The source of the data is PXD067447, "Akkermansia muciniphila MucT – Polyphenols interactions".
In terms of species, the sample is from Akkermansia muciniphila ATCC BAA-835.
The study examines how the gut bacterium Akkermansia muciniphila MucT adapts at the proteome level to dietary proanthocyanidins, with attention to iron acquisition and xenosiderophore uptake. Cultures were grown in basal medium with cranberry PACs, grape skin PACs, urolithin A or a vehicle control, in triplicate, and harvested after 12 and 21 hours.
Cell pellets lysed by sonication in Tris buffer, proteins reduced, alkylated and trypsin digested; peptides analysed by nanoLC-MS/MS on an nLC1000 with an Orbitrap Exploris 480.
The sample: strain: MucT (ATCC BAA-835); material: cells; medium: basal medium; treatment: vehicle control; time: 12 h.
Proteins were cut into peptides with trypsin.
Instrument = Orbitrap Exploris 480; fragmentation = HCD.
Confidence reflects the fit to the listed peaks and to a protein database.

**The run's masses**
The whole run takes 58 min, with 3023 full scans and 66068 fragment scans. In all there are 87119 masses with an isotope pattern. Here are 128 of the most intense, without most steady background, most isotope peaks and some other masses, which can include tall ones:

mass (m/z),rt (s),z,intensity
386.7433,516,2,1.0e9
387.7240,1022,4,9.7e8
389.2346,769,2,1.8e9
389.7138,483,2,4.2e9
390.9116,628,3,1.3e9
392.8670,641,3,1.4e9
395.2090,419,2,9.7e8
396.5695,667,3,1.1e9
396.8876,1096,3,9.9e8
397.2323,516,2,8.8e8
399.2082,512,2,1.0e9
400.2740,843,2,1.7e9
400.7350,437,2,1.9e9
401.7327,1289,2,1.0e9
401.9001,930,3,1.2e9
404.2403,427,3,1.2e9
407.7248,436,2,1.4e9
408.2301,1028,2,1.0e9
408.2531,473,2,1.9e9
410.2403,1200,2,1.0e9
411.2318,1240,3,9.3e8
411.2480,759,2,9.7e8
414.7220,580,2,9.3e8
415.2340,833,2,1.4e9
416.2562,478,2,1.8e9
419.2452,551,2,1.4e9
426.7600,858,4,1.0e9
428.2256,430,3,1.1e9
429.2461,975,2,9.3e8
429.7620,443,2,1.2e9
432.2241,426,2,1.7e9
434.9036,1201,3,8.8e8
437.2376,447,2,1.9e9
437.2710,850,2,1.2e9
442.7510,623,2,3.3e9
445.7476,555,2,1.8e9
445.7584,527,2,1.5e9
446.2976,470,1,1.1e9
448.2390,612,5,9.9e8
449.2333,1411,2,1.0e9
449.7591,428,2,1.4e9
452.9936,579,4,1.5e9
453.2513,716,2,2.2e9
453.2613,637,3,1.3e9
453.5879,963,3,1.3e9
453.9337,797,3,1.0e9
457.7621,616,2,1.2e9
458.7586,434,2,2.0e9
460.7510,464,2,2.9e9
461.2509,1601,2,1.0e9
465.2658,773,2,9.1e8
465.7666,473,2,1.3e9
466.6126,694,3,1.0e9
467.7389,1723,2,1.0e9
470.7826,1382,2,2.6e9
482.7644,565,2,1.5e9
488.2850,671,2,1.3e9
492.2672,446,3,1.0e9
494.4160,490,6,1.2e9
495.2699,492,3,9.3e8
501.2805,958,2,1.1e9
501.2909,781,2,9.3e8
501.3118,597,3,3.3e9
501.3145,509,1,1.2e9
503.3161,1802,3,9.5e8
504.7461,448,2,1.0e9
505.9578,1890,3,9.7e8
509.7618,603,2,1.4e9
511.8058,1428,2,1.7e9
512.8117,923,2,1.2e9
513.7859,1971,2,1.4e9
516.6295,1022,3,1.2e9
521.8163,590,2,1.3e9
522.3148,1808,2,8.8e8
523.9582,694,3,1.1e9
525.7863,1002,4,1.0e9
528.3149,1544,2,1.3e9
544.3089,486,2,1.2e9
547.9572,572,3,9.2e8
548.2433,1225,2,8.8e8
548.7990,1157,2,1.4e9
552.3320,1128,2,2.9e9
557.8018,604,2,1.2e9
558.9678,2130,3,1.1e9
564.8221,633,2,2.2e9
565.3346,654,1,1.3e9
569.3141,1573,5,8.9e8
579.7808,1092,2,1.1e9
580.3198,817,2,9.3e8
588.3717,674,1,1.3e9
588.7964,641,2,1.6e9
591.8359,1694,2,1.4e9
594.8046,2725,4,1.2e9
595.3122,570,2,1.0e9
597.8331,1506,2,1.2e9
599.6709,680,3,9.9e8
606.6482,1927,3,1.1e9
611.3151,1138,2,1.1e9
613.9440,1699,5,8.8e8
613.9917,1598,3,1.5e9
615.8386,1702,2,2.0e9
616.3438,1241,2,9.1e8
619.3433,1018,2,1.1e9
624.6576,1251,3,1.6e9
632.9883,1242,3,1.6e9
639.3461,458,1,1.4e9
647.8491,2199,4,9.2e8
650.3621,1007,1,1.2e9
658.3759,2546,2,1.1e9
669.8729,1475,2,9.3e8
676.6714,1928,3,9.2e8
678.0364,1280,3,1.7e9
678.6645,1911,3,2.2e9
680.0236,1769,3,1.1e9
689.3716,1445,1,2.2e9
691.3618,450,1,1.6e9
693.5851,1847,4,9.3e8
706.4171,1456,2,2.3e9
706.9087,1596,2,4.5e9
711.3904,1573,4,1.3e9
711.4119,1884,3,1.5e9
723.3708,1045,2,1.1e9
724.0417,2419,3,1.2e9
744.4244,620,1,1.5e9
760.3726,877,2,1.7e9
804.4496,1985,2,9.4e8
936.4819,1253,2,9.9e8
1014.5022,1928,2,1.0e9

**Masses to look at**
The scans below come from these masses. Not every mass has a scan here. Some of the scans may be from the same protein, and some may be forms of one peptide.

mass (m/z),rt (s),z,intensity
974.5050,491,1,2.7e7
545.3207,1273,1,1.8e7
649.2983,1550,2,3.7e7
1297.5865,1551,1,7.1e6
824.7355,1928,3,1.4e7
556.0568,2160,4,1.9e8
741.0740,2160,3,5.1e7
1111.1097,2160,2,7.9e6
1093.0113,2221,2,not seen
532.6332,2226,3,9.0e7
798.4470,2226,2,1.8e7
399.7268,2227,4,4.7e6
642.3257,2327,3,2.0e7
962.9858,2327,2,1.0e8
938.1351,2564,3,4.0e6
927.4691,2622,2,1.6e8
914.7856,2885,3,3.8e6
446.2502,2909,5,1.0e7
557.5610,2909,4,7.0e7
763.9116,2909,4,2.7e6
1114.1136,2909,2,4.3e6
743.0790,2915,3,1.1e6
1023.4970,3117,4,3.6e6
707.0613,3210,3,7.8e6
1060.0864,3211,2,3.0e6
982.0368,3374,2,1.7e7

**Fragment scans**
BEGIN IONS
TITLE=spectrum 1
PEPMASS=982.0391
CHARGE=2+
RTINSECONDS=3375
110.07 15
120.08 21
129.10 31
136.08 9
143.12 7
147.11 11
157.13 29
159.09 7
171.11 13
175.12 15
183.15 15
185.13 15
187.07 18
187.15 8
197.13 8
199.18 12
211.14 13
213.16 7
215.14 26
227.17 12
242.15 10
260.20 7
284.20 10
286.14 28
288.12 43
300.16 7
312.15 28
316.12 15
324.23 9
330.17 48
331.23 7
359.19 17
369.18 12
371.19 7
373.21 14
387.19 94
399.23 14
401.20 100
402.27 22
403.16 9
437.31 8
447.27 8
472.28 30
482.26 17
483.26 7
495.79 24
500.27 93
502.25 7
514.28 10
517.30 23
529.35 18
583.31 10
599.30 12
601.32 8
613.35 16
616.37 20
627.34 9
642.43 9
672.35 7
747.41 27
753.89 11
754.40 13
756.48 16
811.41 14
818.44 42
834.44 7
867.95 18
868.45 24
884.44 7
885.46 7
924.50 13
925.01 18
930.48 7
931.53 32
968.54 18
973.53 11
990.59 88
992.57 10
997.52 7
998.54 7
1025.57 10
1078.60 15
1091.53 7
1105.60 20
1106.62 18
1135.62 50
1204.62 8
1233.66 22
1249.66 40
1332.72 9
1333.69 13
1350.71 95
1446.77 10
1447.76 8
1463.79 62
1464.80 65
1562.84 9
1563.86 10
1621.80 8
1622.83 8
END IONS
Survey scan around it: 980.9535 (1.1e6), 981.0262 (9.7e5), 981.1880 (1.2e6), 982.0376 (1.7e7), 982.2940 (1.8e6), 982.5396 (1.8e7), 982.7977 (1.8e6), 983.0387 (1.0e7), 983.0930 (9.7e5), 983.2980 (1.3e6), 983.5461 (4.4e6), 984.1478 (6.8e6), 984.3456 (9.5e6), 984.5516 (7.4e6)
Sequence: ITDAVITNGFLAMVDAAIK (prob. 99%)
From: Tetratricopeptide TPR_2 repeat protein (Amuc_0544, B2UP12)
What each peak is:
* 401.20 = b4
* 1350.71 = y13
* 387.19 = internal TDAV
* 500.27 = b5
* 1464.80 = y14 M+1
* 1463.79 = y14
* 1135.62 = y11
* 330.17 = b3
* 288.12 = internal TDA
* 818.44 = y8
* 1249.66 = y12
* 931.53 = y9
* 129.10 = y1-H2O
* 472.28 = a5
* 157.13 = internal LA-CO
* 286.14 = internal DAV
* 312.15 = b3-H2O
* 747.41 = y7
* 215.14 = b2
* 868.45 = b9-NH3
* 517.30 = y5
* 402.27 = y4
* 120.08 = imm F
* 616.37 = y6
* 187.07 = internal DA
* 482.26 = b5-H2O
* 613.35 = b6
* 185.13 = internal LA
* 1078.60 = y10
* 811.41 = b8-NH3
* 399.23 = internal DAVI
* 373.21 = a4
* 171.11 = internal AV
* 1333.69 = y13-NH3
* 973.53 = parent-NH3^2
* 147.11 = y1
* 1446.77 = b14
* 284.20 = internal AVI
* 1332.72 = y13-H2O
* 1562.84 = y15
* 197.13 = b2-H2O
* 187.15 = a2
* 260.20 = y2
* 331.23 = y3
* 371.19 = internal DAAI
* 885.46 = b9
* 213.16 = internal VI
* 143.12 = internal AV-CO

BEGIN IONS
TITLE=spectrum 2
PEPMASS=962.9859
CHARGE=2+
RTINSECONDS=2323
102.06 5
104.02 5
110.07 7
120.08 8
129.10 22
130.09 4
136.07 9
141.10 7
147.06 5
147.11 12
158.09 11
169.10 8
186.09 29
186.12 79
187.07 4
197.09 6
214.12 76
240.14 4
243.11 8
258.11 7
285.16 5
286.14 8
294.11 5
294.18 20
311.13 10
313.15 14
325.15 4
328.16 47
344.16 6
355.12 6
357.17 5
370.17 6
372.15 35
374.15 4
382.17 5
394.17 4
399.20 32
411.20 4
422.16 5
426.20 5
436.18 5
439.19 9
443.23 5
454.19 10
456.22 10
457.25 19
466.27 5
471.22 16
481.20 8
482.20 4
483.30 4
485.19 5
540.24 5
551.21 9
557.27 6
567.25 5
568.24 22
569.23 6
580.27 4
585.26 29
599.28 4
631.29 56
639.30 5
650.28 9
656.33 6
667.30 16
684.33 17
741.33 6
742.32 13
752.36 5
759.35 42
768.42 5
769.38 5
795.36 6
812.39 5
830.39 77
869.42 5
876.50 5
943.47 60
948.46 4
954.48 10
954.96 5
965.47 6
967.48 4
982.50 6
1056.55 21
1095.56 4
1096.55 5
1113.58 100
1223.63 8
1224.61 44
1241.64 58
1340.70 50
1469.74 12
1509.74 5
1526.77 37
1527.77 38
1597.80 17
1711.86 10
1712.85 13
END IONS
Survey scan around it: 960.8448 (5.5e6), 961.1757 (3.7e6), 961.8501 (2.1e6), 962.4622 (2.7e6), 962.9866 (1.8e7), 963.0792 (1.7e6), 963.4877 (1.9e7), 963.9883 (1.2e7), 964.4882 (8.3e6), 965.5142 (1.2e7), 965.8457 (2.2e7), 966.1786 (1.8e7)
Sequence: NVNAGEVQGLLAQC[Propionamide]YFK (prob. 90%)
From: Tetratricopeptide TPR_2 repeat protein (Amuc_0544, B2UP12)
What each peak is:
* 1113.58 = y9
* 186.12 = a2
* 830.39 = y6
* 214.12 = b2
* 943.47 = y7
* 1241.64 = y10
* 631.29 = y4
* 1340.70 = y11
* 328.16 = b3
* 1224.61 = y10-NH3
* 759.35 = y5
* 1527.77 = y13 M+1
* 1526.77 = y13
* 372.15 = internal NAGE
* 399.20 = b4
* 585.26 = b6
* 186.09 = internal NA
* 568.24 = b6-NH3
* 129.10 = y1-H2O
* 1056.55 = y8
* 294.18 = y2
* 457.25 = y3
* 1597.80 = y14
* 684.33 = b7
* 667.30 = b7-NH3
* 742.32 = y5-NH3
* 147.11 = y1
* 1469.74 = y12
* 158.09 = internal NA-CO
* 1711.86 = y15
* 311.13 = b3-NH3
* 456.22 = b5
* 439.19 = b5-NH3
* 136.07 = imm Y
* 120.08 = imm F
* 243.11 = internal NAG
* 286.14 = internal GEV
* 258.11 = internal AGE
* 795.36 = b8-NH3
* 197.09 = b2-NH3
* 965.47 = b10-NH3
* 557.27 = a6
* 982.50 = b10
* 869.42 = b9
* 812.39 = b8
* 382.17 = b4-NH3
* 285.16 = internal VNA
* 567.25 = b6-H2O
* 1509.74 = y13-NH3
* 1096.55 = y9-NH3
* 102.06 = imm E
* 187.07 = internal GE
* 130.09 = y1-NH3
* 374.15 = internal AQC[Propionamide]

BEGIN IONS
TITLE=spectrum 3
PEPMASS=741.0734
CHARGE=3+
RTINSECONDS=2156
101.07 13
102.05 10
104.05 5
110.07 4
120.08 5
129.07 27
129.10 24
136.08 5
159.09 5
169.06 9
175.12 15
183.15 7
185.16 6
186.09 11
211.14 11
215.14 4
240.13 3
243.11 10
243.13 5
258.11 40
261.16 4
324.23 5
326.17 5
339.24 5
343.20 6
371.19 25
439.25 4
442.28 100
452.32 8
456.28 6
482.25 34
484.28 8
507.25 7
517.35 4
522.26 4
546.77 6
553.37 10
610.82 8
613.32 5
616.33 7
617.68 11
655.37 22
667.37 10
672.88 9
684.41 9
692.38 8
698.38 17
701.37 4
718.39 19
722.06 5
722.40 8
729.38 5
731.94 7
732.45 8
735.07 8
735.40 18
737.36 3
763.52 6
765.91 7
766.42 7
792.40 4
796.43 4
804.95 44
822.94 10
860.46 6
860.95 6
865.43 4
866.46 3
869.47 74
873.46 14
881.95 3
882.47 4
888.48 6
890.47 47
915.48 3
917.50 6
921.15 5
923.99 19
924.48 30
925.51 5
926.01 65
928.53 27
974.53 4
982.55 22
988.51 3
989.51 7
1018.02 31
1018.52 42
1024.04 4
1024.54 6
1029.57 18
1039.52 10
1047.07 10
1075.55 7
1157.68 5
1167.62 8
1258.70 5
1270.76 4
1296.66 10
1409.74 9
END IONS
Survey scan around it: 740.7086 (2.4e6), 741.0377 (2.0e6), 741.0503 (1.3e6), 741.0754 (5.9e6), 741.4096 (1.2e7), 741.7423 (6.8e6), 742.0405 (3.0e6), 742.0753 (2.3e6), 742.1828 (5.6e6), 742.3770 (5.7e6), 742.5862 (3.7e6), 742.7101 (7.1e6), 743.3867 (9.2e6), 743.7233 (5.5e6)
Sequence: GAELLEKFLKEYRSDPVAR (prob. 99%)
From: Tetratricopeptide TPR_2 repeat protein (Amuc_0544, B2UP12)
What each peak is:
* 442.28 = y4
* 869.47 = y14^2
* 926.01 = y15^2
* 890.47 = b15^2
* 804.95 = y13^2
* 258.11 = b3
* 482.25 = y8^2
* 129.07 = b2
* 371.19 = b4
* 655.37 = y16^3
* 982.55 = y16^2
* 735.40 = parent-NH3^3
* 698.38 = y17^3
* 175.12 = y1
* 101.07 = a2
* 667.37 = y11^2
* 1047.07 = y17^2
* 102.05 = imm E
* 484.28 = b5
* 735.07 = parent-H2O^3
* 610.82 = y10^2
* 722.40 = y18^3 M+1
* 456.28 = a5
* 343.20 = a4
* 1024.54 = b18^2 M+1
* 888.48 = b8
* 860.95 = y14-NH3^2
* 917.50 = y15-NH3^2
* 546.77 = y9^2
* 860.46 = y14-H2O^2
* 722.06 = y18^3
* 613.32 = b6
* 1258.70 = b11
* 243.13 = internal EL
* 120.08 = imm F
* 136.08 = imm Y
* 517.35 = internal KFLK
* 215.14 = internal EL-CO
* 1024.04 = b18^2
* 796.43 = y13-NH3^2
* 881.95 = b15-NH3^2
Apparently also in the isolation window: GQGMTTNWLRPIQMVSGSTR [z=3] - b2 186.09, b3 243.11, y5 507.25, y7 737.36, y10 1075.55

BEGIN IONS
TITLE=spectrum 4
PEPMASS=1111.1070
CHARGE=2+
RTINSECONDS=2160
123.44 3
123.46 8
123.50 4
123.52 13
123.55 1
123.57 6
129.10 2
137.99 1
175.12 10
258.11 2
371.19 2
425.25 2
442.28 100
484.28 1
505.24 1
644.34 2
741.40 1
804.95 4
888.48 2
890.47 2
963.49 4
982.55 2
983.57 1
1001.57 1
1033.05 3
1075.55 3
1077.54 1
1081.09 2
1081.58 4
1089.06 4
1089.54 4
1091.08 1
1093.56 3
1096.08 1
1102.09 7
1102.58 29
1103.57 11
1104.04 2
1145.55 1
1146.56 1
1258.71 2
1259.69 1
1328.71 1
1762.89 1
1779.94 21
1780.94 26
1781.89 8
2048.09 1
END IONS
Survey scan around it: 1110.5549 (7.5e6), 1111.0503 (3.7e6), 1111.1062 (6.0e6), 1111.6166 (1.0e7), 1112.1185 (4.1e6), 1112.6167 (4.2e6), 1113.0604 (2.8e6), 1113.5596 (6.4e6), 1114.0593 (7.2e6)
The same neutral mass as scan 3, at another charge and at about the same time. The peaks in common include scan 3's b5, b8, b11, b15^2, y1, y4, y13^2 and y16^2.
Sequence: GAELLEKFLKEYRSDPVAR (prob. 99%)
From: Tetratricopeptide TPR_2 repeat protein (Amuc_0544, B2UP12)
What each peak is:
* 442.28 = y4
* 1102.58 = parent-NH3^2
* 1780.94 = b15 M+1
* 1779.94 = b15
* 175.12 = y1
* 1102.09 = parent-H2O^2
* 804.95 = y13^2
* 963.49 = y8
* 982.55 = y16^2
* 1258.71 = b11
* 425.25 = y4-NH3
* 258.11 = b3
* 371.19 = b4
* 888.48 = b8
* 890.47 = b15^2
* 644.34 = y6
* 1001.57 = b9
* 484.28 = b5

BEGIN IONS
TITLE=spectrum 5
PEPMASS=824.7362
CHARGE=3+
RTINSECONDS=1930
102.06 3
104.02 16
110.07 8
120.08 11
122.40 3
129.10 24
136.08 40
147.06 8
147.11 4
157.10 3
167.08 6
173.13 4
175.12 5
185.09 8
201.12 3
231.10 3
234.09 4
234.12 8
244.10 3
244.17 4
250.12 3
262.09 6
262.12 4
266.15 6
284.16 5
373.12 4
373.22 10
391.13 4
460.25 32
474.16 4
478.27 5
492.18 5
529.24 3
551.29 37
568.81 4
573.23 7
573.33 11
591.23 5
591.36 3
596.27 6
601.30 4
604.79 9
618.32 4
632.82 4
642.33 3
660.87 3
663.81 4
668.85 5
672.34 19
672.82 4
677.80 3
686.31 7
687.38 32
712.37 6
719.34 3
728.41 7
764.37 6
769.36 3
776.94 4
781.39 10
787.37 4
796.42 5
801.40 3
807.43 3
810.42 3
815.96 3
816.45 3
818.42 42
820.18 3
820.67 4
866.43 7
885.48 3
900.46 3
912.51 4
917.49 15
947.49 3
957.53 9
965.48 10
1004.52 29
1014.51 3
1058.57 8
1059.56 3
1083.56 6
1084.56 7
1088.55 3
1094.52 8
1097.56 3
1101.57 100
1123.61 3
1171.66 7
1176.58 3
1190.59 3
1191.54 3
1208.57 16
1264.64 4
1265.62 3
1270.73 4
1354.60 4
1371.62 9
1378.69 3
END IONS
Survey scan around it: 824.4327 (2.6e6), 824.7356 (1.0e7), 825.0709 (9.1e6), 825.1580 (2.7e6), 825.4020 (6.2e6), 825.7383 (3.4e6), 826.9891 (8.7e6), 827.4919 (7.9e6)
Sequence: C[Propionamide]SETVKFVENYPSVMNISPTR (prob. 70%) / none of these (prob. 30%)
From: Tetratricopeptide TPR_2 repeat protein (Amuc_0544, B2UP12), if the peptide is right
What each peak is:
* 1101.57 = y10
* 818.42 = y7
* 136.08 = imm Y
* 551.29 = y10^2
* 687.38 = y6
* 460.25 = y4
* 1004.52 = y9
* 1208.57 = b10
* 917.49 = y8
* 573.33 = y5
* 120.08 = imm F
* 373.22 = y3
* 965.48 = b8
* 604.79 = b10^2
* 1371.62 = b11
* 1094.52 = b9
* 147.06 = a1
* 185.09 = internal PS
* 573.23 = b5-H2O
* 1084.56 = y10-NH3
* 686.31 = b11^2
* 266.15 = internal PSV-H2O
* 1083.56 = y10-H2O
* 167.08 = internal PS-H2O
* 596.27 = b10-NH3^2
* 262.09 = b2
* 284.16 = internal PSV
* 175.12 = y1
* 492.18 = b4
* 391.13 = b3
* 632.82 = y11^2
* 234.09 = a2
* 1264.64 = y11
* 474.16 = b4-H2O
* 173.13 = internal TV-CO
* 1354.60 = b11-NH3
* 373.12 = b3-H2O
* 642.33 = internal PSVMNI
* 529.24 = internal PSVMN
* 157.10 = internal PS-CO
* 719.34 = b6
* 1191.54 = b10-NH3
* 677.80 = b11-NH3^2
* 1378.69 = y12
* 769.36 = b13-H2O^2
* 900.46 = y8-NH3
* 201.12 = internal TV
* 102.06 = imm E
* 231.10 = internal ET
* 801.40 = y7-NH3

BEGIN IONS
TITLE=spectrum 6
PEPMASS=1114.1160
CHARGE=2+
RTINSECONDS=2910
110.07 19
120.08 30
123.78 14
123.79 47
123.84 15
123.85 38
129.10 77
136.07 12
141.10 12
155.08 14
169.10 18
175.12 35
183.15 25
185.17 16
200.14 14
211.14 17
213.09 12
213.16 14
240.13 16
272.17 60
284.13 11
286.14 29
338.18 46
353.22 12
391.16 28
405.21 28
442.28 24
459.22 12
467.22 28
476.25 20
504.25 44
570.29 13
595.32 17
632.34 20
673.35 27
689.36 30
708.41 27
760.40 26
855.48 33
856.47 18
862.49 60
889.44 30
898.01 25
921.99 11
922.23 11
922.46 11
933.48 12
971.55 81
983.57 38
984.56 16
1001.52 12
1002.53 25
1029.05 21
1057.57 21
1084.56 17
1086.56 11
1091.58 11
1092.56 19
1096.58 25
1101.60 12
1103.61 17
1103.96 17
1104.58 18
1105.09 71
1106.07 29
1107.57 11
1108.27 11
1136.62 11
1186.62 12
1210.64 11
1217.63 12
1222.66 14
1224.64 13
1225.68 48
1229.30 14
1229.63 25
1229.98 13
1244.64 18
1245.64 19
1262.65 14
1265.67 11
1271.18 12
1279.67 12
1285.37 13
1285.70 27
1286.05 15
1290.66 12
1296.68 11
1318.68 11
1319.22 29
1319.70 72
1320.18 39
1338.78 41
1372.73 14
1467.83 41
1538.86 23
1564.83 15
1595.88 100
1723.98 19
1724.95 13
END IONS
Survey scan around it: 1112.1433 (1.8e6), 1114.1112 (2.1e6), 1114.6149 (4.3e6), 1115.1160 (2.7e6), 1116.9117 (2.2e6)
Sequence: LGDFAKGAELLEKFLKEYR (prob. 99%)
From: Tetratricopeptide TPR_2 repeat protein (Amuc_0544, B2UP12)
What each peak is:
* 1595.88 = y13
* 971.55 = y16^2
* 1105.09 = parent-H2O^2
* 862.49 = y14^2
* 1225.68 = y9
* 338.18 = y2
* 504.25 = b5
* 1467.83 = y11
* 1338.78 = y10
* 983.57 = y7
* 175.12 = y1
* 855.48 = y6
* 120.08 = imm F
* 889.44 = b9
* 689.36 = b7
* 286.14 = b3
* 467.22 = y3
* 391.16 = internal GDFA
* 405.21 = internal EKF
* 708.41 = y5
* 760.40 = b8
* 1002.53 = b10
* 898.01 = y15^2
* 1538.86 = y12
* 1029.05 = y17^2
* 1057.57 = y18^2
* 632.34 = b6
* 476.25 = a5
* 1723.98 = y14
* 1245.64 = b12 M+1
* 1244.64 = b12
* 595.32 = y4
* 200.14 = internal AK
* 1372.73 = b13
* 136.07 = imm Y

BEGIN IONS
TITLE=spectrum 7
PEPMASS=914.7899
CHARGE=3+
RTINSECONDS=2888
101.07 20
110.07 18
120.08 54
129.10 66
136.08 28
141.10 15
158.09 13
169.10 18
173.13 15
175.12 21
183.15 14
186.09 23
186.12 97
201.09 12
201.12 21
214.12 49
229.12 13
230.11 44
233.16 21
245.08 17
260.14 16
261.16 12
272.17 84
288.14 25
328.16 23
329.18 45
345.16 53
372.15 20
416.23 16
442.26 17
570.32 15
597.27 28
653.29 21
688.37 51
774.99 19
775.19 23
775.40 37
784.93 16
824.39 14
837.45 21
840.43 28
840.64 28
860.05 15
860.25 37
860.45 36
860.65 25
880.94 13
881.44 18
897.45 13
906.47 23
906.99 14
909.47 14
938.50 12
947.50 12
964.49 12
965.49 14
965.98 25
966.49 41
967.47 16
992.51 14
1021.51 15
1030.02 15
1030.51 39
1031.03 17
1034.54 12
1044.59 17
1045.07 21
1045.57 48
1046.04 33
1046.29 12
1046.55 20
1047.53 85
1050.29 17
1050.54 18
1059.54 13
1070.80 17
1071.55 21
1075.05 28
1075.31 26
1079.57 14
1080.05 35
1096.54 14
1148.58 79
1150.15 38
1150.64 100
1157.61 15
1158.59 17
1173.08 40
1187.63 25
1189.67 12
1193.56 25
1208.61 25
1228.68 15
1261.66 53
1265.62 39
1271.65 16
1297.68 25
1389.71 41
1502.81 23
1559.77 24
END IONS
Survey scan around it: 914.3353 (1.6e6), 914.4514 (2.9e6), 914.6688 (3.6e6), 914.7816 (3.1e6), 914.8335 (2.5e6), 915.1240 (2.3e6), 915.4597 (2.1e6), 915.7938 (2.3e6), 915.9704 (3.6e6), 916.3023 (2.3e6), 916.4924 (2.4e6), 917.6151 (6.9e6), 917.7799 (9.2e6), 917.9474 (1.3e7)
Sequence: NVNAGEVQGLLAQCYFKMSPPAFEK isolated at M+1 (prob. 85%) / none of these (prob. 15%)
From: Tetratricopeptide TPR_2 repeat protein (Amuc_0544, B2UP12)
What each peak is:
* 186.12 = a2
* 129.10 = y1-H2O
* 120.08 = imm F
* 688.37 = y6
* 214.12 = b2
* 775.40 = y7
* 136.08 = imm Y
* 328.16 = b3
* 101.07 = imm Q
* 965.49 = y17^2
* 1034.54 = y9
* 964.49 = b10-H2O

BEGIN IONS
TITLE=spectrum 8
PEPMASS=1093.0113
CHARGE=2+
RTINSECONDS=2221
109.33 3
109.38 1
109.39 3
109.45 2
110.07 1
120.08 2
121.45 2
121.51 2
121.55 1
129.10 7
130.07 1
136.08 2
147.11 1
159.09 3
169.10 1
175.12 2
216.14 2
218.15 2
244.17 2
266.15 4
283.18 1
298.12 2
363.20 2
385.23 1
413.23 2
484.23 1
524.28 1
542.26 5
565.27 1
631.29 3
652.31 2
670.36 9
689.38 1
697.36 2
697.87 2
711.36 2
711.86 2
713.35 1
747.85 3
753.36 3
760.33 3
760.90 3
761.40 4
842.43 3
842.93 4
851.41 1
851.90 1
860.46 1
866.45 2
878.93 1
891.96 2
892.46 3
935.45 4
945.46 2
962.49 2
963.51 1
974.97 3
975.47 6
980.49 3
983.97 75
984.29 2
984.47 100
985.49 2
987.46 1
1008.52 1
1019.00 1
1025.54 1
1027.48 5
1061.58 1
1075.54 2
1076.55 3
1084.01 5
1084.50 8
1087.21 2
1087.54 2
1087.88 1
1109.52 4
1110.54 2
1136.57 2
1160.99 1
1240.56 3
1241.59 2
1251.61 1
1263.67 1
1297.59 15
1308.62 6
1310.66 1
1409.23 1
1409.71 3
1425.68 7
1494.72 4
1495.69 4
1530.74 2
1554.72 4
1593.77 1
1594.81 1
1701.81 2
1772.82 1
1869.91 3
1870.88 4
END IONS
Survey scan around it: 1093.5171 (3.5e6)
Sequence: MSPPAFEKGMENLTSCVTSR (prob. 99%)
From: Tetratricopeptide TPR_2 repeat protein (Amuc_0544, B2UP12)
What each peak is:
* 984.47 = y18^2 M+1
* 983.97 = y18^2
* 1297.59 = y12
* 670.36 = internal PPAFEK
* 1084.50 = parent-NH3^2
* 1425.68 = y13
* 975.47 = y18-NH3^2
* 1027.48 = y19^2
* 1084.01 = parent-H2O^2
* 542.26 = internal PPAFE
* 935.45 = y17^2
* 266.15 = internal PPA
* 1109.52 = y10
* 1554.72 = y14
* 980.49 = y9
* 631.29 = b6
* 753.36 = y7
* 974.97 = y18-H2O^2
* 1869.91 = y17
* 760.33 = b7
* 1240.56 = y11
* 175.12 = y1
* 1701.81 = y15
* 652.31 = y6
* 866.45 = y8
* 120.08 = imm F
* 945.46 = b9
* 363.20 = y3
* 962.49 = y9-H2O
* 298.12 = b3-H2O
* 851.41 = y15^2
* 713.35 = y13^2
* 169.10 = internal PA
* 484.23 = b5
* 1772.82 = y16
* 565.27 = y5

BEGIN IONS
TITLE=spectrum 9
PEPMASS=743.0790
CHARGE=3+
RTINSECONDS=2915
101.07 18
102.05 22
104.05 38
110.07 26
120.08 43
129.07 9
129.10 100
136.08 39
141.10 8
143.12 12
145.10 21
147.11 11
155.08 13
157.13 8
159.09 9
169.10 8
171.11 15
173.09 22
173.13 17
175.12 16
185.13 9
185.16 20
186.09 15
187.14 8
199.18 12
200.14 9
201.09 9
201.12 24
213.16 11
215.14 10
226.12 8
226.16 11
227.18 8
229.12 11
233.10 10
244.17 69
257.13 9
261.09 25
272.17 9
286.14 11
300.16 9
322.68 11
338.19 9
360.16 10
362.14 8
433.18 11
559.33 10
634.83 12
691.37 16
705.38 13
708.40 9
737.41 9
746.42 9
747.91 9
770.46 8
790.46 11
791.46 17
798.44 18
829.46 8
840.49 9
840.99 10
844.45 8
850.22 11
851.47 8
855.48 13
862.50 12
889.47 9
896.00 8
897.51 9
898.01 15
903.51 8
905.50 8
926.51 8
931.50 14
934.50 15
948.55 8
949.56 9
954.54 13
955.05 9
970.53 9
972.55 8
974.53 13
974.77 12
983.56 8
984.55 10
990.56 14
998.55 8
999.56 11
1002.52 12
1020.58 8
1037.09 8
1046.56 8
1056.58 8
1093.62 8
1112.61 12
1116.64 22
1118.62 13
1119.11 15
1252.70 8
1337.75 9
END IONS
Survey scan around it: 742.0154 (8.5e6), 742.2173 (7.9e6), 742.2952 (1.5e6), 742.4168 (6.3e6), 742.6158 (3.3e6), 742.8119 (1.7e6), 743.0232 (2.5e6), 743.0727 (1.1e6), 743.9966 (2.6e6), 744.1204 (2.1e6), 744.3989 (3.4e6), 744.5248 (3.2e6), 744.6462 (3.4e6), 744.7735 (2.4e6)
Same neutral mass as scan 6, at another charge and at about the same time. The peaks in common include that scan's b10, y1, y2, y5, y6, y7, y14^2 and y15^2.
Sequence: LGDFAKGAELLEKFLKEYR (prob. 99%)
From: Tetratricopeptide TPR_2 repeat protein (Amuc_0544, B2UP12)
What each peak is:
* 120.08 = imm F
* 136.08 = imm Y
* 102.05 = imm E
* 798.44 = y13^2
* 175.12 = y1
* 691.37 = y5-NH3
* 171.11 = b2
* 898.01 = y15^2
* 705.38 = y18^3
* 855.48 = y6
* 974.53 = a10
* 862.50 = y14^2
* 143.12 = a2
* 1002.52 = b10
* 1112.61 = y8
* 286.14 = b3
* 708.40 = y5
* 338.19 = y2
* 737.41 = parent-NH3^3
* 983.56 = y7

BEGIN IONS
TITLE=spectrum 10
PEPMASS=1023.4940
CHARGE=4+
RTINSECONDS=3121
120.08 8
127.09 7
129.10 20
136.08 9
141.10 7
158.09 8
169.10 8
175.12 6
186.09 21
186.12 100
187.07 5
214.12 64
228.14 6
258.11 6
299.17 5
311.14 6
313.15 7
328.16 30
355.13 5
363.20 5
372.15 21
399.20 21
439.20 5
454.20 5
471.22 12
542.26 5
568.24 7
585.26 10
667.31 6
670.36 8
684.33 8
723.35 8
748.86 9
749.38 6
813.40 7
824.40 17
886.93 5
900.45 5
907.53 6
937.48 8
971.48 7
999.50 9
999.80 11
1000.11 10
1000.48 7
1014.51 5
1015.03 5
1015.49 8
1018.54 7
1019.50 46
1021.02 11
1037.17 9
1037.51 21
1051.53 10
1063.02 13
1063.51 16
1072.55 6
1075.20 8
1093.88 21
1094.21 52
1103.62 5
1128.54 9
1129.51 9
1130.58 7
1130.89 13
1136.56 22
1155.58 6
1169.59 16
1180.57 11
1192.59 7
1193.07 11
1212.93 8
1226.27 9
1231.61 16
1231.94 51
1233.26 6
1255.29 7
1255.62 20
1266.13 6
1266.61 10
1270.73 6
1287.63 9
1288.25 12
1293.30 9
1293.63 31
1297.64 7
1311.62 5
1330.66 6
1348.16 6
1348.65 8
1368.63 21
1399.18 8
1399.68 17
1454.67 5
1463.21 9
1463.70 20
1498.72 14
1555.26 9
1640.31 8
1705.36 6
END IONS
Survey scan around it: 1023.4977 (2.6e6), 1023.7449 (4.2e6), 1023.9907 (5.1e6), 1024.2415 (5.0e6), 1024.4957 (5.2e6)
Relative to scan 2, the neutral mass is about 2165.99 Da heavier. Shared peaks include scan 2's b2, b3, b4, b6 and b7.
Sequence: NVNAGEVQGLLAQCYFKMSPPAFEKGMENLTSC[Propionamide]VTSR (prob. 70%) / none of these (prob. 30%)
From: Tetratricopeptide TPR_2 repeat protein (Amuc_0544, B2UP12), if the peptide is right
What each peak is:
* 186.12 = a2
* 214.12 = b2
* 1094.21 = y29^3 M+1
* 1231.94 = y33^3 M+1
* 1019.50 = y18^2
* 1293.63 = y35^3 M+1
* 328.16 = b3
* 1136.56 = y30^3
* 1037.51 = y27^3 M+1
* 399.20 = b4
* 1368.63 = y12
* 186.09 = internal NA
* 1093.88 = y29^3
* 1255.62 = y34^3 M+1
* 1463.70 = y25^2 M+1
* 824.40 = y7
* 1399.68 = y24^2 M+1
* 1169.59 = y31^3
* 1231.61 = y33^3
* 1498.72 = y26^2
* 1063.02 = y19^2
* 1180.57 = y10
* 1051.53 = y9
* 585.26 = b6
* 1293.30 = y35^3
* 1555.26 = y27^2
* 136.08 = imm Y
* 1128.54 = y20^2
* 1037.17 = y27^3
* 748.86 = y13^2
* 1463.21 = y25^2
* 169.10 = internal PA
* 937.48 = y8
* 723.35 = y6
* 158.09 = y1-NH3
* 120.08 = imm F
* 670.36 = internal PPAFEK
* 684.33 = b7
* 1640.31 = y29^2
* 1399.18 = y24^2
* 568.24 = b6-NH3
* 1192.59 = y21^2
* 141.10 = internal PA-CO
* 1255.29 = y34^3
* 813.40 = y14^2
* 311.14 = b3-NH3
* 667.31 = b7-NH3
* 1266.13 = y22^2
* 175.12 = y1
* 228.14 = internal VQ
* 258.11 = internal AGE
* 187.07 = internal GE
* 363.20 = y3
* 1311.62 = y11
* 1454.67 = y25-NH3^2
* 439.20 = b5-NH3
* 299.17 = internal QGL
* 886.93 = y15^2

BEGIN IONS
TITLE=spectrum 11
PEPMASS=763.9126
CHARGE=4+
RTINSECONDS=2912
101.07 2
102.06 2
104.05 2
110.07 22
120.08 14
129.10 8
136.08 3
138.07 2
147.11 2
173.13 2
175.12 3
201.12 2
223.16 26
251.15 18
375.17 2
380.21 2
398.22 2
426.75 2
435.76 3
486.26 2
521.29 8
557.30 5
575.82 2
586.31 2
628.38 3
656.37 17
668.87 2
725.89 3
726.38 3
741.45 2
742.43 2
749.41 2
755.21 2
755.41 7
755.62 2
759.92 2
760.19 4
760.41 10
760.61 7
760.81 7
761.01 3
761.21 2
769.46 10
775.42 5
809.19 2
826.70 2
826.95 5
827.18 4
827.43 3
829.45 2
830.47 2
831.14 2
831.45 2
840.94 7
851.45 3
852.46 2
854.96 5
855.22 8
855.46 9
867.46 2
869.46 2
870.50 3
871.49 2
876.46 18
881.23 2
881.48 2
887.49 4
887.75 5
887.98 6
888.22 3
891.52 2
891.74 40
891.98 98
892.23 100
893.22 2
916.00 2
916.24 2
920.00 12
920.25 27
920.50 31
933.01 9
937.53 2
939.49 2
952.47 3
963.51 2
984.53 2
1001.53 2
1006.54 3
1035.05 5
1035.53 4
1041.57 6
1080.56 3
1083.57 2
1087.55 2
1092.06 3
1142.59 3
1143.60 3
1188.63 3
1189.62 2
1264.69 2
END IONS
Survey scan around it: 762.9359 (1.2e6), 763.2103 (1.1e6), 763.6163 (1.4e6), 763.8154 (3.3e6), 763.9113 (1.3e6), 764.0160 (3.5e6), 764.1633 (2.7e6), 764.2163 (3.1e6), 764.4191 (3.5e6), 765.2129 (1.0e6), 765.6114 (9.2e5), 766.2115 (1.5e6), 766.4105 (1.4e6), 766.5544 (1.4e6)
Sequence: RITDAVITNGFLAMVDAAIKTGKCSETVK (prob. 99%)
From: Tetratricopeptide TPR_2 repeat protein (Amuc_0544, B2UP12)
What each peak is:
* 876.46 = y17^2
* 656.37 = b6
* 120.08 = imm F
* 769.46 = b7
* 933.01 = y18^2
* 521.29 = b10^2
* 129.10 = y1-H2O
* 840.94 = y16^2
* 1041.57 = b10
* 1035.05 = y20^2
* 775.42 = y15^2
* 557.30 = b5
* 1092.06 = y21^2
* 1080.56 = y10
* 1188.63 = b11
* 870.50 = b8
* 726.38 = y14^2 M+1
* 1006.54 = y19^2
* 1142.59 = y22^2
* 725.89 = y14^2
* 851.45 = y8
* 628.38 = a6
* 435.76 = b8^2
* 952.47 = y9
* 104.05 = imm M
* 984.53 = b9
* 867.46 = y17-H2O^2
* 426.75 = b8-H2O^2
* 147.11 = y1
* 1083.57 = y21-NH3^2
* 1264.69 = y12
* 486.26 = b4
* 586.31 = b11-NH3^2
* 102.06 = imm E

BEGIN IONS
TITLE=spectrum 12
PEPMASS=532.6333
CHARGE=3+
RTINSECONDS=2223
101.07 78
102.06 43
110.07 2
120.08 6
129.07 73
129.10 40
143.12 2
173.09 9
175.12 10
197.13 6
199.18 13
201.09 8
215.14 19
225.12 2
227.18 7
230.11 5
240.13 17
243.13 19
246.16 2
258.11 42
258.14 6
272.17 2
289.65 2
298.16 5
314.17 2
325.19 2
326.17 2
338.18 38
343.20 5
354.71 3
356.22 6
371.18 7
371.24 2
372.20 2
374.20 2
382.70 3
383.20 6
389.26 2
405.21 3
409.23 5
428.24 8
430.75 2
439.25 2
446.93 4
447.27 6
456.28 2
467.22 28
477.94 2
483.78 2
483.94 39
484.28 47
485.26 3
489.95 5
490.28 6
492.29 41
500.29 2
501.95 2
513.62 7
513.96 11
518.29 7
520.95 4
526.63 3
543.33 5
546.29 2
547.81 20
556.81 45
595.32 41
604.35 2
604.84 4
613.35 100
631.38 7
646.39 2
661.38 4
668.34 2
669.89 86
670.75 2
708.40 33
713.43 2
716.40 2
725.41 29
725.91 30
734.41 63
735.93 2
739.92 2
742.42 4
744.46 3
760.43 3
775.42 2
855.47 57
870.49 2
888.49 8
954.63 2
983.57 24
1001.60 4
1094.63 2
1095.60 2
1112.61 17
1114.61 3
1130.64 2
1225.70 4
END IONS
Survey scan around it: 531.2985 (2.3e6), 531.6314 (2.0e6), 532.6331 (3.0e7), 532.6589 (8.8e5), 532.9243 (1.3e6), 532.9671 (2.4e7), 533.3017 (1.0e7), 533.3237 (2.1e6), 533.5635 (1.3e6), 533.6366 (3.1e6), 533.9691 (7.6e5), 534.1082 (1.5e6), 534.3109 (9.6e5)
Relative to scan 3, the neutral mass is about 625.32 Da lighter. Recurring here: that scan's b2, b3, b5, b8 and y1. Shifted by that mass, divided by the ion's charge: scan 3's y10^2 to 298.16 (y4^2 here), y11^2 to 354.71 (y5^2 here), y13^2 to 492.29 (y7^2 here), y14^2 to 556.81 (y8^2 here), y15^2 to 613.35 (y9^2 here).
Sequence: GAELLEKFLKEYR (prob. 99%)
From: Tetratricopeptide TPR_2 repeat protein (Amuc_0544, B2UP12)
What each peak is:
* 613.35 = y9^2
* 669.89 = y10^2
* 101.07 = a2
* 129.07 = b2
* 734.41 = y11^2
* 855.47 = y6
* 484.28 = b5
* 556.81 = y8^2
* 102.06 = imm E
* 258.11 = b3
* 492.29 = y7^2
* 595.32 = y4
* 338.18 = y2
* 708.40 = y5
* 725.91 = y11-H2O^2 M+1
* 725.41 = y11-H2O^2
* 467.22 = y3
* 983.57 = y7
* 547.81 = y8-H2O^2
* 215.14 = internal EL-CO
* 243.13 = internal EL
* 240.13 = internal EK-H2O
* 1112.61 = y8
* 199.18 = internal LL-CO
* 513.96 = y12^3 M+1
* 175.12 = y1
* 173.09 = internal AE-CO
* 428.24 = y6^2
* 888.49 = b8
* 201.09 = internal AE
* 227.18 = internal LL
* 513.62 = y12^3
* 356.22 = internal ELL
* 447.27 = y10^3 M+1
* 490.28 = y11^3 M+1
* 120.08 = imm F
* 258.14 = internal EK
* 298.16 = y4^2
* 489.95 = y11^3
* 230.11 = a3
* 446.93 = y10^3
* 1225.70 = y9
* 661.38 = y10-NH3^2
* 604.84 = y9-NH3^2
* 485.26 = internal ELLE
* 354.71 = y5^2
* 405.21 = internal EKF
* 526.63 = parent-H2O^3
* 483.78 = y7-NH3^2
* 289.65 = y4-NH3^2
* 604.35 = y9-H2O^2
* 225.12 = internal EL-H2O
* 456.28 = a5
* 389.26 = internal KFL
* 314.17 = internal AEL

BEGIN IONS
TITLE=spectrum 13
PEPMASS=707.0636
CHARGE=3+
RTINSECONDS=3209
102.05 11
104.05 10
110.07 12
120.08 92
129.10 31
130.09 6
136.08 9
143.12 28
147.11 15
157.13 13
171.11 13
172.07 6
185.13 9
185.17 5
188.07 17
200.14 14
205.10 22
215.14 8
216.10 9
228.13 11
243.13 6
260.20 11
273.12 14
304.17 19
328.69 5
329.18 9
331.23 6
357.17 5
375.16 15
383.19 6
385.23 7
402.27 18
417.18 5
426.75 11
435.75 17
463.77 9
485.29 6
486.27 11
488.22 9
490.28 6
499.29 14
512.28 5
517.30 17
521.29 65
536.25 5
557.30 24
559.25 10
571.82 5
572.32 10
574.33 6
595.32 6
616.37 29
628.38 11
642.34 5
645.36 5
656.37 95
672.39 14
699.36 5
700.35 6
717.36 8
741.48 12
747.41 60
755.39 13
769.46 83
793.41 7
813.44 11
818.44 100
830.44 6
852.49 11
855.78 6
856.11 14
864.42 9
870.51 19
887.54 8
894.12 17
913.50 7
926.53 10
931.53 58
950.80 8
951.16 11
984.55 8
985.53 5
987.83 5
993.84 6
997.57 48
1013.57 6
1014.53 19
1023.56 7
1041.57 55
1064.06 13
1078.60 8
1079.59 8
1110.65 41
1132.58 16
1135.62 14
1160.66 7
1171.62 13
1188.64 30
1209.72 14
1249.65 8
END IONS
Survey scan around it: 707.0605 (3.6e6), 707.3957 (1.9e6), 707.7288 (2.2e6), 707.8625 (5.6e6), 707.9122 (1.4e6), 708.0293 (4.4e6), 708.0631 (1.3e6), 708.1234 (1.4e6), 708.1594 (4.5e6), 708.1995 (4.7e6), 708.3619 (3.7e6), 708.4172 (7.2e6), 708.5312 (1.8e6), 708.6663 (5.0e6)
Against scan 1, the neutral mass is about 156.11 Da heavier. The peaks in common include that scan's y5, y6, y7, y8, y9, y10, y11 and y12. Shifted by that mass: that scan's b3 to 486.27 (b4 here), b4 to 557.30 (b5 here), b5 to 656.37 (b6 here), b6 to 769.46 (b7 here), b9 to 1041.57 (b10 here).
Sequence: RITDAVITNGFLAMVDAAIK (prob. 90%)
From: Tetratricopeptide TPR_2 repeat protein (Amuc_0544, B2UP12)
What each peak is:
* 818.44 = y8
* 656.37 = b6
* 120.08 = imm F
* 769.46 = b7
* 521.29 = b10^2
* 747.41 = y7
* 931.53 = y9
* 1041.57 = b10
* 129.10 = y1-H2O
* 1188.64 = b11
* 616.37 = y6
* 143.12 = internal AV-CO
* 557.30 = b5
* 870.51 = b8
* 402.27 = y4
* 517.30 = y5
* 435.75 = b8^2
* 147.11 = y1
* 499.29 = y5-H2O
* 273.12 = internal TNG
* 1135.62 = y11
* 157.13 = internal LA-CO
* 171.11 = internal AV
* 1171.62 = b11-NH3
* 486.27 = b4
* 426.75 = b8-H2O^2
* 852.49 = b8-H2O
* 260.20 = y2
* 104.05 = imm M
* 216.10 = internal TN
* 185.13 = internal LA
* 329.18 = internal ITN
* 215.14 = internal IT
* 1078.60 = y10
* 984.55 = b9
* 1249.65 = y12
* 1023.56 = b10-H2O
* 385.23 = b7^2
* 331.23 = y3
* 130.09 = y1-NH3
* 172.07 = internal NG
* 1013.57 = a10
* 512.28 = b10-H2O^2
* 328.69 = b6^2
* 417.18 = internal AMVD
Apparently also in the isolation window: KQSIGGELLALVW [z=2] - y1 205.10, y2 304.17, b8 813.44, b9 926.53, b10 997.57, b11 1110.65, b12 1209.72

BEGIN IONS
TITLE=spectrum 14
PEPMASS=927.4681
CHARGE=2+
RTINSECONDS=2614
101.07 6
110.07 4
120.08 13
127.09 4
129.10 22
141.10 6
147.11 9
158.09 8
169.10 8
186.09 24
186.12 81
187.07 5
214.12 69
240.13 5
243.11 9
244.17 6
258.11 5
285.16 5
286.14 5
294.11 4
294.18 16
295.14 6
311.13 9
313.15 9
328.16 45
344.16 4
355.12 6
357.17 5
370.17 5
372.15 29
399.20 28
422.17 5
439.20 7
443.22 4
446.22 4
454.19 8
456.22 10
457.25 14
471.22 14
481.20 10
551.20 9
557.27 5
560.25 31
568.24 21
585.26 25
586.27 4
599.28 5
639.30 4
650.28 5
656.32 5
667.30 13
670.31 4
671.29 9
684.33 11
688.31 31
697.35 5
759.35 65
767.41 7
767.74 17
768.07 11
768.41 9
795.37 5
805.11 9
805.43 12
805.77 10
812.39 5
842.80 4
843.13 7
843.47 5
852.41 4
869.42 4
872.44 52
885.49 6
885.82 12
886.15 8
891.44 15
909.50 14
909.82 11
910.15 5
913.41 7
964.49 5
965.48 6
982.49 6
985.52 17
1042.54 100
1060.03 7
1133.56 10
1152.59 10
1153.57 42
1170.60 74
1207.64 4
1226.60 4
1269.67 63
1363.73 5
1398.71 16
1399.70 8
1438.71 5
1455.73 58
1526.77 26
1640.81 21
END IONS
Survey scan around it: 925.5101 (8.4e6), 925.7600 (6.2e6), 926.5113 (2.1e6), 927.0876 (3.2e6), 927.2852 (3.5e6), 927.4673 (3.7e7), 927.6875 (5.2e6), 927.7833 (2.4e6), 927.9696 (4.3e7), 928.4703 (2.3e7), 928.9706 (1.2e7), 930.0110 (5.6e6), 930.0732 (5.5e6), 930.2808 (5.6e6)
Relative to scan 2, the neutral mass is about 71.04 Da lighter. Shared peaks include scan 2's b5, b6, b7, b8, b9, y1, y2 and y3. Moved by the same mass: that scan's y4 to 560.25, y5 to 688.31, y6 to 759.35, y7 to 872.44, y8 to 985.52.
Sequence: NVNAGEVQGLLAQCYFK (prob. 99%)
From: Tetratricopeptide TPR_2 repeat protein (Amuc_0544, B2UP12)
What each peak is:
* 1042.54 = y9
* 186.12 = a2
* 1170.60 = y10
* 214.12 = b2
* 759.35 = y6
* 1269.67 = y11
* 1455.73 = y13
* 872.44 = y7
* 328.16 = b3
* 1153.57 = y10-NH3
* 688.31 = y5
* 560.25 = y4
* 372.15 = internal NAGE
* 399.20 = b4
* 1526.77 = y14
* 585.26 = b6
* 186.09 = internal NA
* 129.10 = y1-H2O
* 1640.81 = y15
* 568.24 = b6-NH3
* 985.52 = y8
* 1398.71 = y12
* 294.18 = y2
* 457.25 = y3
* 120.08 = imm F
* 667.30 = b7-NH3
* 684.33 = b7
* 456.22 = b5
* 243.11 = internal NAG
* 671.29 = y5-NH3
* 147.11 = y1
* 311.13 = b3-NH3
* 158.09 = internal NA-CO
* 439.20 = b5-NH3
* 101.07 = imm Q
* 812.39 = b8
* 258.11 = internal AGE
* 1438.71 = y13-NH3
* 285.16 = internal VNA
* 557.27 = a6
* 357.17 = internal EVQ
* 964.49 = b10-H2O
* 187.07 = internal GE
* 286.14 = internal GEV
* 869.42 = b9

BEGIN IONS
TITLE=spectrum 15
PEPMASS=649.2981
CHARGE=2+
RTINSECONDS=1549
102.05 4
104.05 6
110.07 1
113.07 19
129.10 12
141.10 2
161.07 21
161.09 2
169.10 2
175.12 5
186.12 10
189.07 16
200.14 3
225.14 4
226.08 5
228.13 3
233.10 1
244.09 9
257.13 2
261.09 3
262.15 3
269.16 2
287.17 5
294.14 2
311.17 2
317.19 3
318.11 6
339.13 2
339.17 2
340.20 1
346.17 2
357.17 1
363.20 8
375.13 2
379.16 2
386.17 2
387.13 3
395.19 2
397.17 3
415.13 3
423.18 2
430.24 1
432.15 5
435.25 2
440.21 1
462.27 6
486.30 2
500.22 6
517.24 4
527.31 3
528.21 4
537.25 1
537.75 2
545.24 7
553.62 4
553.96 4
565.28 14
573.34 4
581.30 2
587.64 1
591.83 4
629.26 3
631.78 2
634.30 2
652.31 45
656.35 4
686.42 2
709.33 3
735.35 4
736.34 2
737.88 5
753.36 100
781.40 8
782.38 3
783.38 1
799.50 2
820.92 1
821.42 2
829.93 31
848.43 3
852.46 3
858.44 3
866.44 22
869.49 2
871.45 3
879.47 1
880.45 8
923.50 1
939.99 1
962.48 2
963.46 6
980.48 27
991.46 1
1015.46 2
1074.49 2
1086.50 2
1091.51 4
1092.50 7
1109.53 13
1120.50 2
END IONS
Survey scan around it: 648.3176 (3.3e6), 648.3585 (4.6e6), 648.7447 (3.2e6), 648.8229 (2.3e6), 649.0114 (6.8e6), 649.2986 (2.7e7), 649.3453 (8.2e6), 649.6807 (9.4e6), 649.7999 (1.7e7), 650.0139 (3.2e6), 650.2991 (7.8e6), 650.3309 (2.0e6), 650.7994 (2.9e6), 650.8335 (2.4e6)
Compared with scan 8, the neutral mass is about 887.43 Da lighter. Recurring here: that scan's y1, y3, y5, y6, y7, y8, y9 and y10.
Sequence: GMENLTSCVTSR (prob. 99%)
From: Tetratricopeptide TPR_2 repeat protein (Amuc_0544, B2UP12)
What each peak is:
* 753.36 = y7
* 652.31 = y6
* 980.48 = y9
* 866.44 = y8
* 161.07 = a2
* 189.07 = b2
* 565.28 = y5
* 1109.53 = y10
* 244.09 = internal EN
* 363.20 = y3
* 545.24 = b5
* 1092.50 = y10-NH3
* 104.05 = imm M
* 318.11 = b3
* 963.46 = y9-NH3
* 462.27 = y4
* 432.15 = b4
* 226.08 = internal EN-H2O
* 175.12 = y1
* 102.05 = imm E
* 735.35 = y7-H2O
* 528.21 = b5-NH3
* 517.24 = a5
* 1091.51 = y10-H2O
* 415.13 = b4-NH3
* 262.15 = y2
* 228.13 = internal NL
* 261.09 = internal ME
* 200.14 = internal NL-CO
* 848.43 = y8-H2O
* 629.26 = b6-NH3
* 375.13 = internal MEN
* 346.17 = y3-NH3
* 634.30 = y6-H2O
* 339.17 = internal ENL-H2O
* 962.48 = y9-H2O
* 357.17 = internal ENL
* 233.10 = internal ME-CO

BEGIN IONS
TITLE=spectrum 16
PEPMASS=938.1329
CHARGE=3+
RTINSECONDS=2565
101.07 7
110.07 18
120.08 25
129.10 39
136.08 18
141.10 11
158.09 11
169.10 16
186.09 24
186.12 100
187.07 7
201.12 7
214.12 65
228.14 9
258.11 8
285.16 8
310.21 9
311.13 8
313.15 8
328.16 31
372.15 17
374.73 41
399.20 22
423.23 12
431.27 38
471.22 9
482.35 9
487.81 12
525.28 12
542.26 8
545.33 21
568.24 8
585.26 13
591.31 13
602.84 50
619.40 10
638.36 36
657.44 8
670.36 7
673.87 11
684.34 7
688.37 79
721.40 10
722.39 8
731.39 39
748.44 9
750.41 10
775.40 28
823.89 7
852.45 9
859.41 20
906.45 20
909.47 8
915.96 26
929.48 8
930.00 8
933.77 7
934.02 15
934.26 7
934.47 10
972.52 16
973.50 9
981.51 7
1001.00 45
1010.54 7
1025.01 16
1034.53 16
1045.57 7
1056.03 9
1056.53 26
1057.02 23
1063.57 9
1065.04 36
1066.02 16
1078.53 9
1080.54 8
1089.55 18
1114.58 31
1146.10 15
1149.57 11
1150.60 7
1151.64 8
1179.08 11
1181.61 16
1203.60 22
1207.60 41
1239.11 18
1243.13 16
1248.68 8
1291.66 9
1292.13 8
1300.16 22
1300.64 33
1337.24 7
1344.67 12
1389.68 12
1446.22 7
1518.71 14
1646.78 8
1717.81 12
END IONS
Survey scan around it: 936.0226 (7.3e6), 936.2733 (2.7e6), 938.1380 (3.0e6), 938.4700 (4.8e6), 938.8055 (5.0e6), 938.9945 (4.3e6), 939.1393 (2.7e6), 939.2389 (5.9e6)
Relative to scan 2, this peptide measures about 887.42 Da heavier. The peaks in common include that scan's b2, b3, b4, b6 and b7. Moved by the same mass: that scan's y1 to 1034.53 (y9 here), y2 to 1181.61 (y10 here), y3 to 1344.67 (y11 here), y4 to 1518.71 (y12 here), y5 to 1646.78 (y13 here).
Sequence: NVNAGEVQGLLAQC[Propionamide]YFKMSPPAFEK (prob. 90%)
From: Tetratricopeptide TPR_2 repeat protein (Amuc_0544, B2UP12)
What each peak is:
* 186.12 = a2
* 688.37 = y6
* 214.12 = b2
* 1001.00 = y17^2
* 1207.60 = y21^2
* 129.10 = y1-H2O
* 1065.04 = y18^2
* 328.16 = b3
* 1114.58 = y19^2
* 775.40 = y7
* 1056.53 = y18-NH3^2
* 915.96 = y15^2
* 120.08 = imm F
* 186.09 = internal NA
* 399.20 = b4
* 906.45 = y8
* 859.41 = y14^2
* 136.08 = imm Y
* 372.15 = internal NAGE
* 1243.13 = y22^2
* 169.10 = internal PA
* 1034.53 = y9
* 1181.61 = y10
* 1518.71 = y12
* 585.26 = b6
* 591.31 = y5
* 1344.67 = y11
* 1717.81 = y14
* 423.23 = y3
* 1179.08 = y20^2
* 158.09 = internal NA-CO
* 141.10 = internal PA-CO
* 1056.03 = y18-H2O^2
* 228.14 = internal VQ
* 568.24 = b6-NH3
* 258.11 = internal AGE
* 285.16 = internal VNA
* 1646.78 = y13
* 311.13 = b3-NH3
* 542.26 = internal PPAFE
* 823.89 = y13^2
* 187.07 = internal GE
* 101.07 = imm Q
* 670.36 = y6-H2O
* 684.34 = b7

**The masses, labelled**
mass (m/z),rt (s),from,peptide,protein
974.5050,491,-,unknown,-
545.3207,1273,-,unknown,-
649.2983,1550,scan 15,GMENLTSCVTSR,Tetratricopeptide TPR_2 repeat protein (B2UP12)
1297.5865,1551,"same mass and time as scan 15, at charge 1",GMENLTSCVTSR,Tetratricopeptide TPR_2 repeat protein (B2UP12)
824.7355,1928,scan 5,C[Propionamide]SETVKFVENYPSVMNISPTR (uncertain),"Tetratricopeptide TPR_2 repeat protein (B2UP12), if the peptide is right"
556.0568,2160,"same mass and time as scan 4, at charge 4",GAELLEKFLKEYRSDPVAR,Tetratricopeptide TPR_2 repeat protein (B2UP12)
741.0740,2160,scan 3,GAELLEKFLKEYRSDPVAR,Tetratricopeptide TPR_2 repeat protein (B2UP12)
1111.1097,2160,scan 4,GAELLEKFLKEYRSDPVAR,Tetratricopeptide TPR_2 repeat protein (B2UP12)
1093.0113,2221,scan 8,MSPPAFEKGMENLTSCVTSR,Tetratricopeptide TPR_2 repeat protein (B2UP12)
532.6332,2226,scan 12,GAELLEKFLKEYR,Tetratricopeptide TPR_2 repeat protein (B2UP12)
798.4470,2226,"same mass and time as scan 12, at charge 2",GAELLEKFLKEYR,Tetratricopeptide TPR_2 repeat protein (B2UP12)
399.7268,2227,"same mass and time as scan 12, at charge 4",GAELLEKFLKEYR,Tetratricopeptide TPR_2 repeat protein (B2UP12)
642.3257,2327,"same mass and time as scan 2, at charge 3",NVNAGEVQGLLAQC[Propionamide]YFK,Tetratricopeptide TPR_2 repeat protein (B2UP12)
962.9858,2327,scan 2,NVNAGEVQGLLAQC[Propionamide]YFK,Tetratricopeptide TPR_2 repeat protein (B2UP12)
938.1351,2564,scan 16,NVNAGEVQGLLAQC[Propionamide]YFKMSPPAFEK,Tetratricopeptide TPR_2 repeat protein (B2UP12)
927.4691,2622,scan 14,NVNAGEVQGLLAQCYFK,Tetratricopeptide TPR_2 repeat protein (B2UP12)
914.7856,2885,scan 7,NVNAGEVQGLLAQCYFKMSPPAFEK isolated at M+1,Tetratricopeptide TPR_2 repeat protein (B2UP12)
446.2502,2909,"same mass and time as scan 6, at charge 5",LGDFAKGAELLEKFLKEYR,Tetratricopeptide TPR_2 repeat protein (B2UP12)
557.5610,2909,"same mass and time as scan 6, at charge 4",LGDFAKGAELLEKFLKEYR,Tetratricopeptide TPR_2 repeat protein (B2UP12)
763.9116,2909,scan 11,RITDAVITNGFLAMVDAAIKTGKCSETVK,Tetratricopeptide TPR_2 repeat protein (B2UP12)
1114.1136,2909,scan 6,LGDFAKGAELLEKFLKEYR,Tetratricopeptide TPR_2 repeat protein (B2UP12)
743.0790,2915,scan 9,LGDFAKGAELLEKFLKEYR,Tetratricopeptide TPR_2 repeat protein (B2UP12)
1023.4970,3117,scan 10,NVNAGEVQGLLAQCYFKMSPPAFEKGMENLTSC[Propionamide]VTSR (uncertain),"Tetratricopeptide TPR_2 repeat protein (B2UP12), if the peptide is right"
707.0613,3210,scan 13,RITDAVITNGFLAMVDAAIK,Tetratricopeptide TPR_2 repeat protein (B2UP12)
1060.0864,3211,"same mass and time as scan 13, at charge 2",RITDAVITNGFLAMVDAAIK,Tetratricopeptide TPR_2 repeat protein (B2UP12)
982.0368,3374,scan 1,ITDAVITNGFLAMVDAAIK,Tetratricopeptide TPR_2 repeat protein (B2UP12)

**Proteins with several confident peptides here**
- Scans 1, 2, 3, 4, 6, 7, 8, 9, 11, 12, 13, 14, 15 and 16: 10 peptides of Tetratricopeptide TPR_2 repeat protein (Amuc_0544, B2UP12). These scans cover residues 128-189 and 194-222 of its 1077 residues. Scans 5 and 10 may belong here too.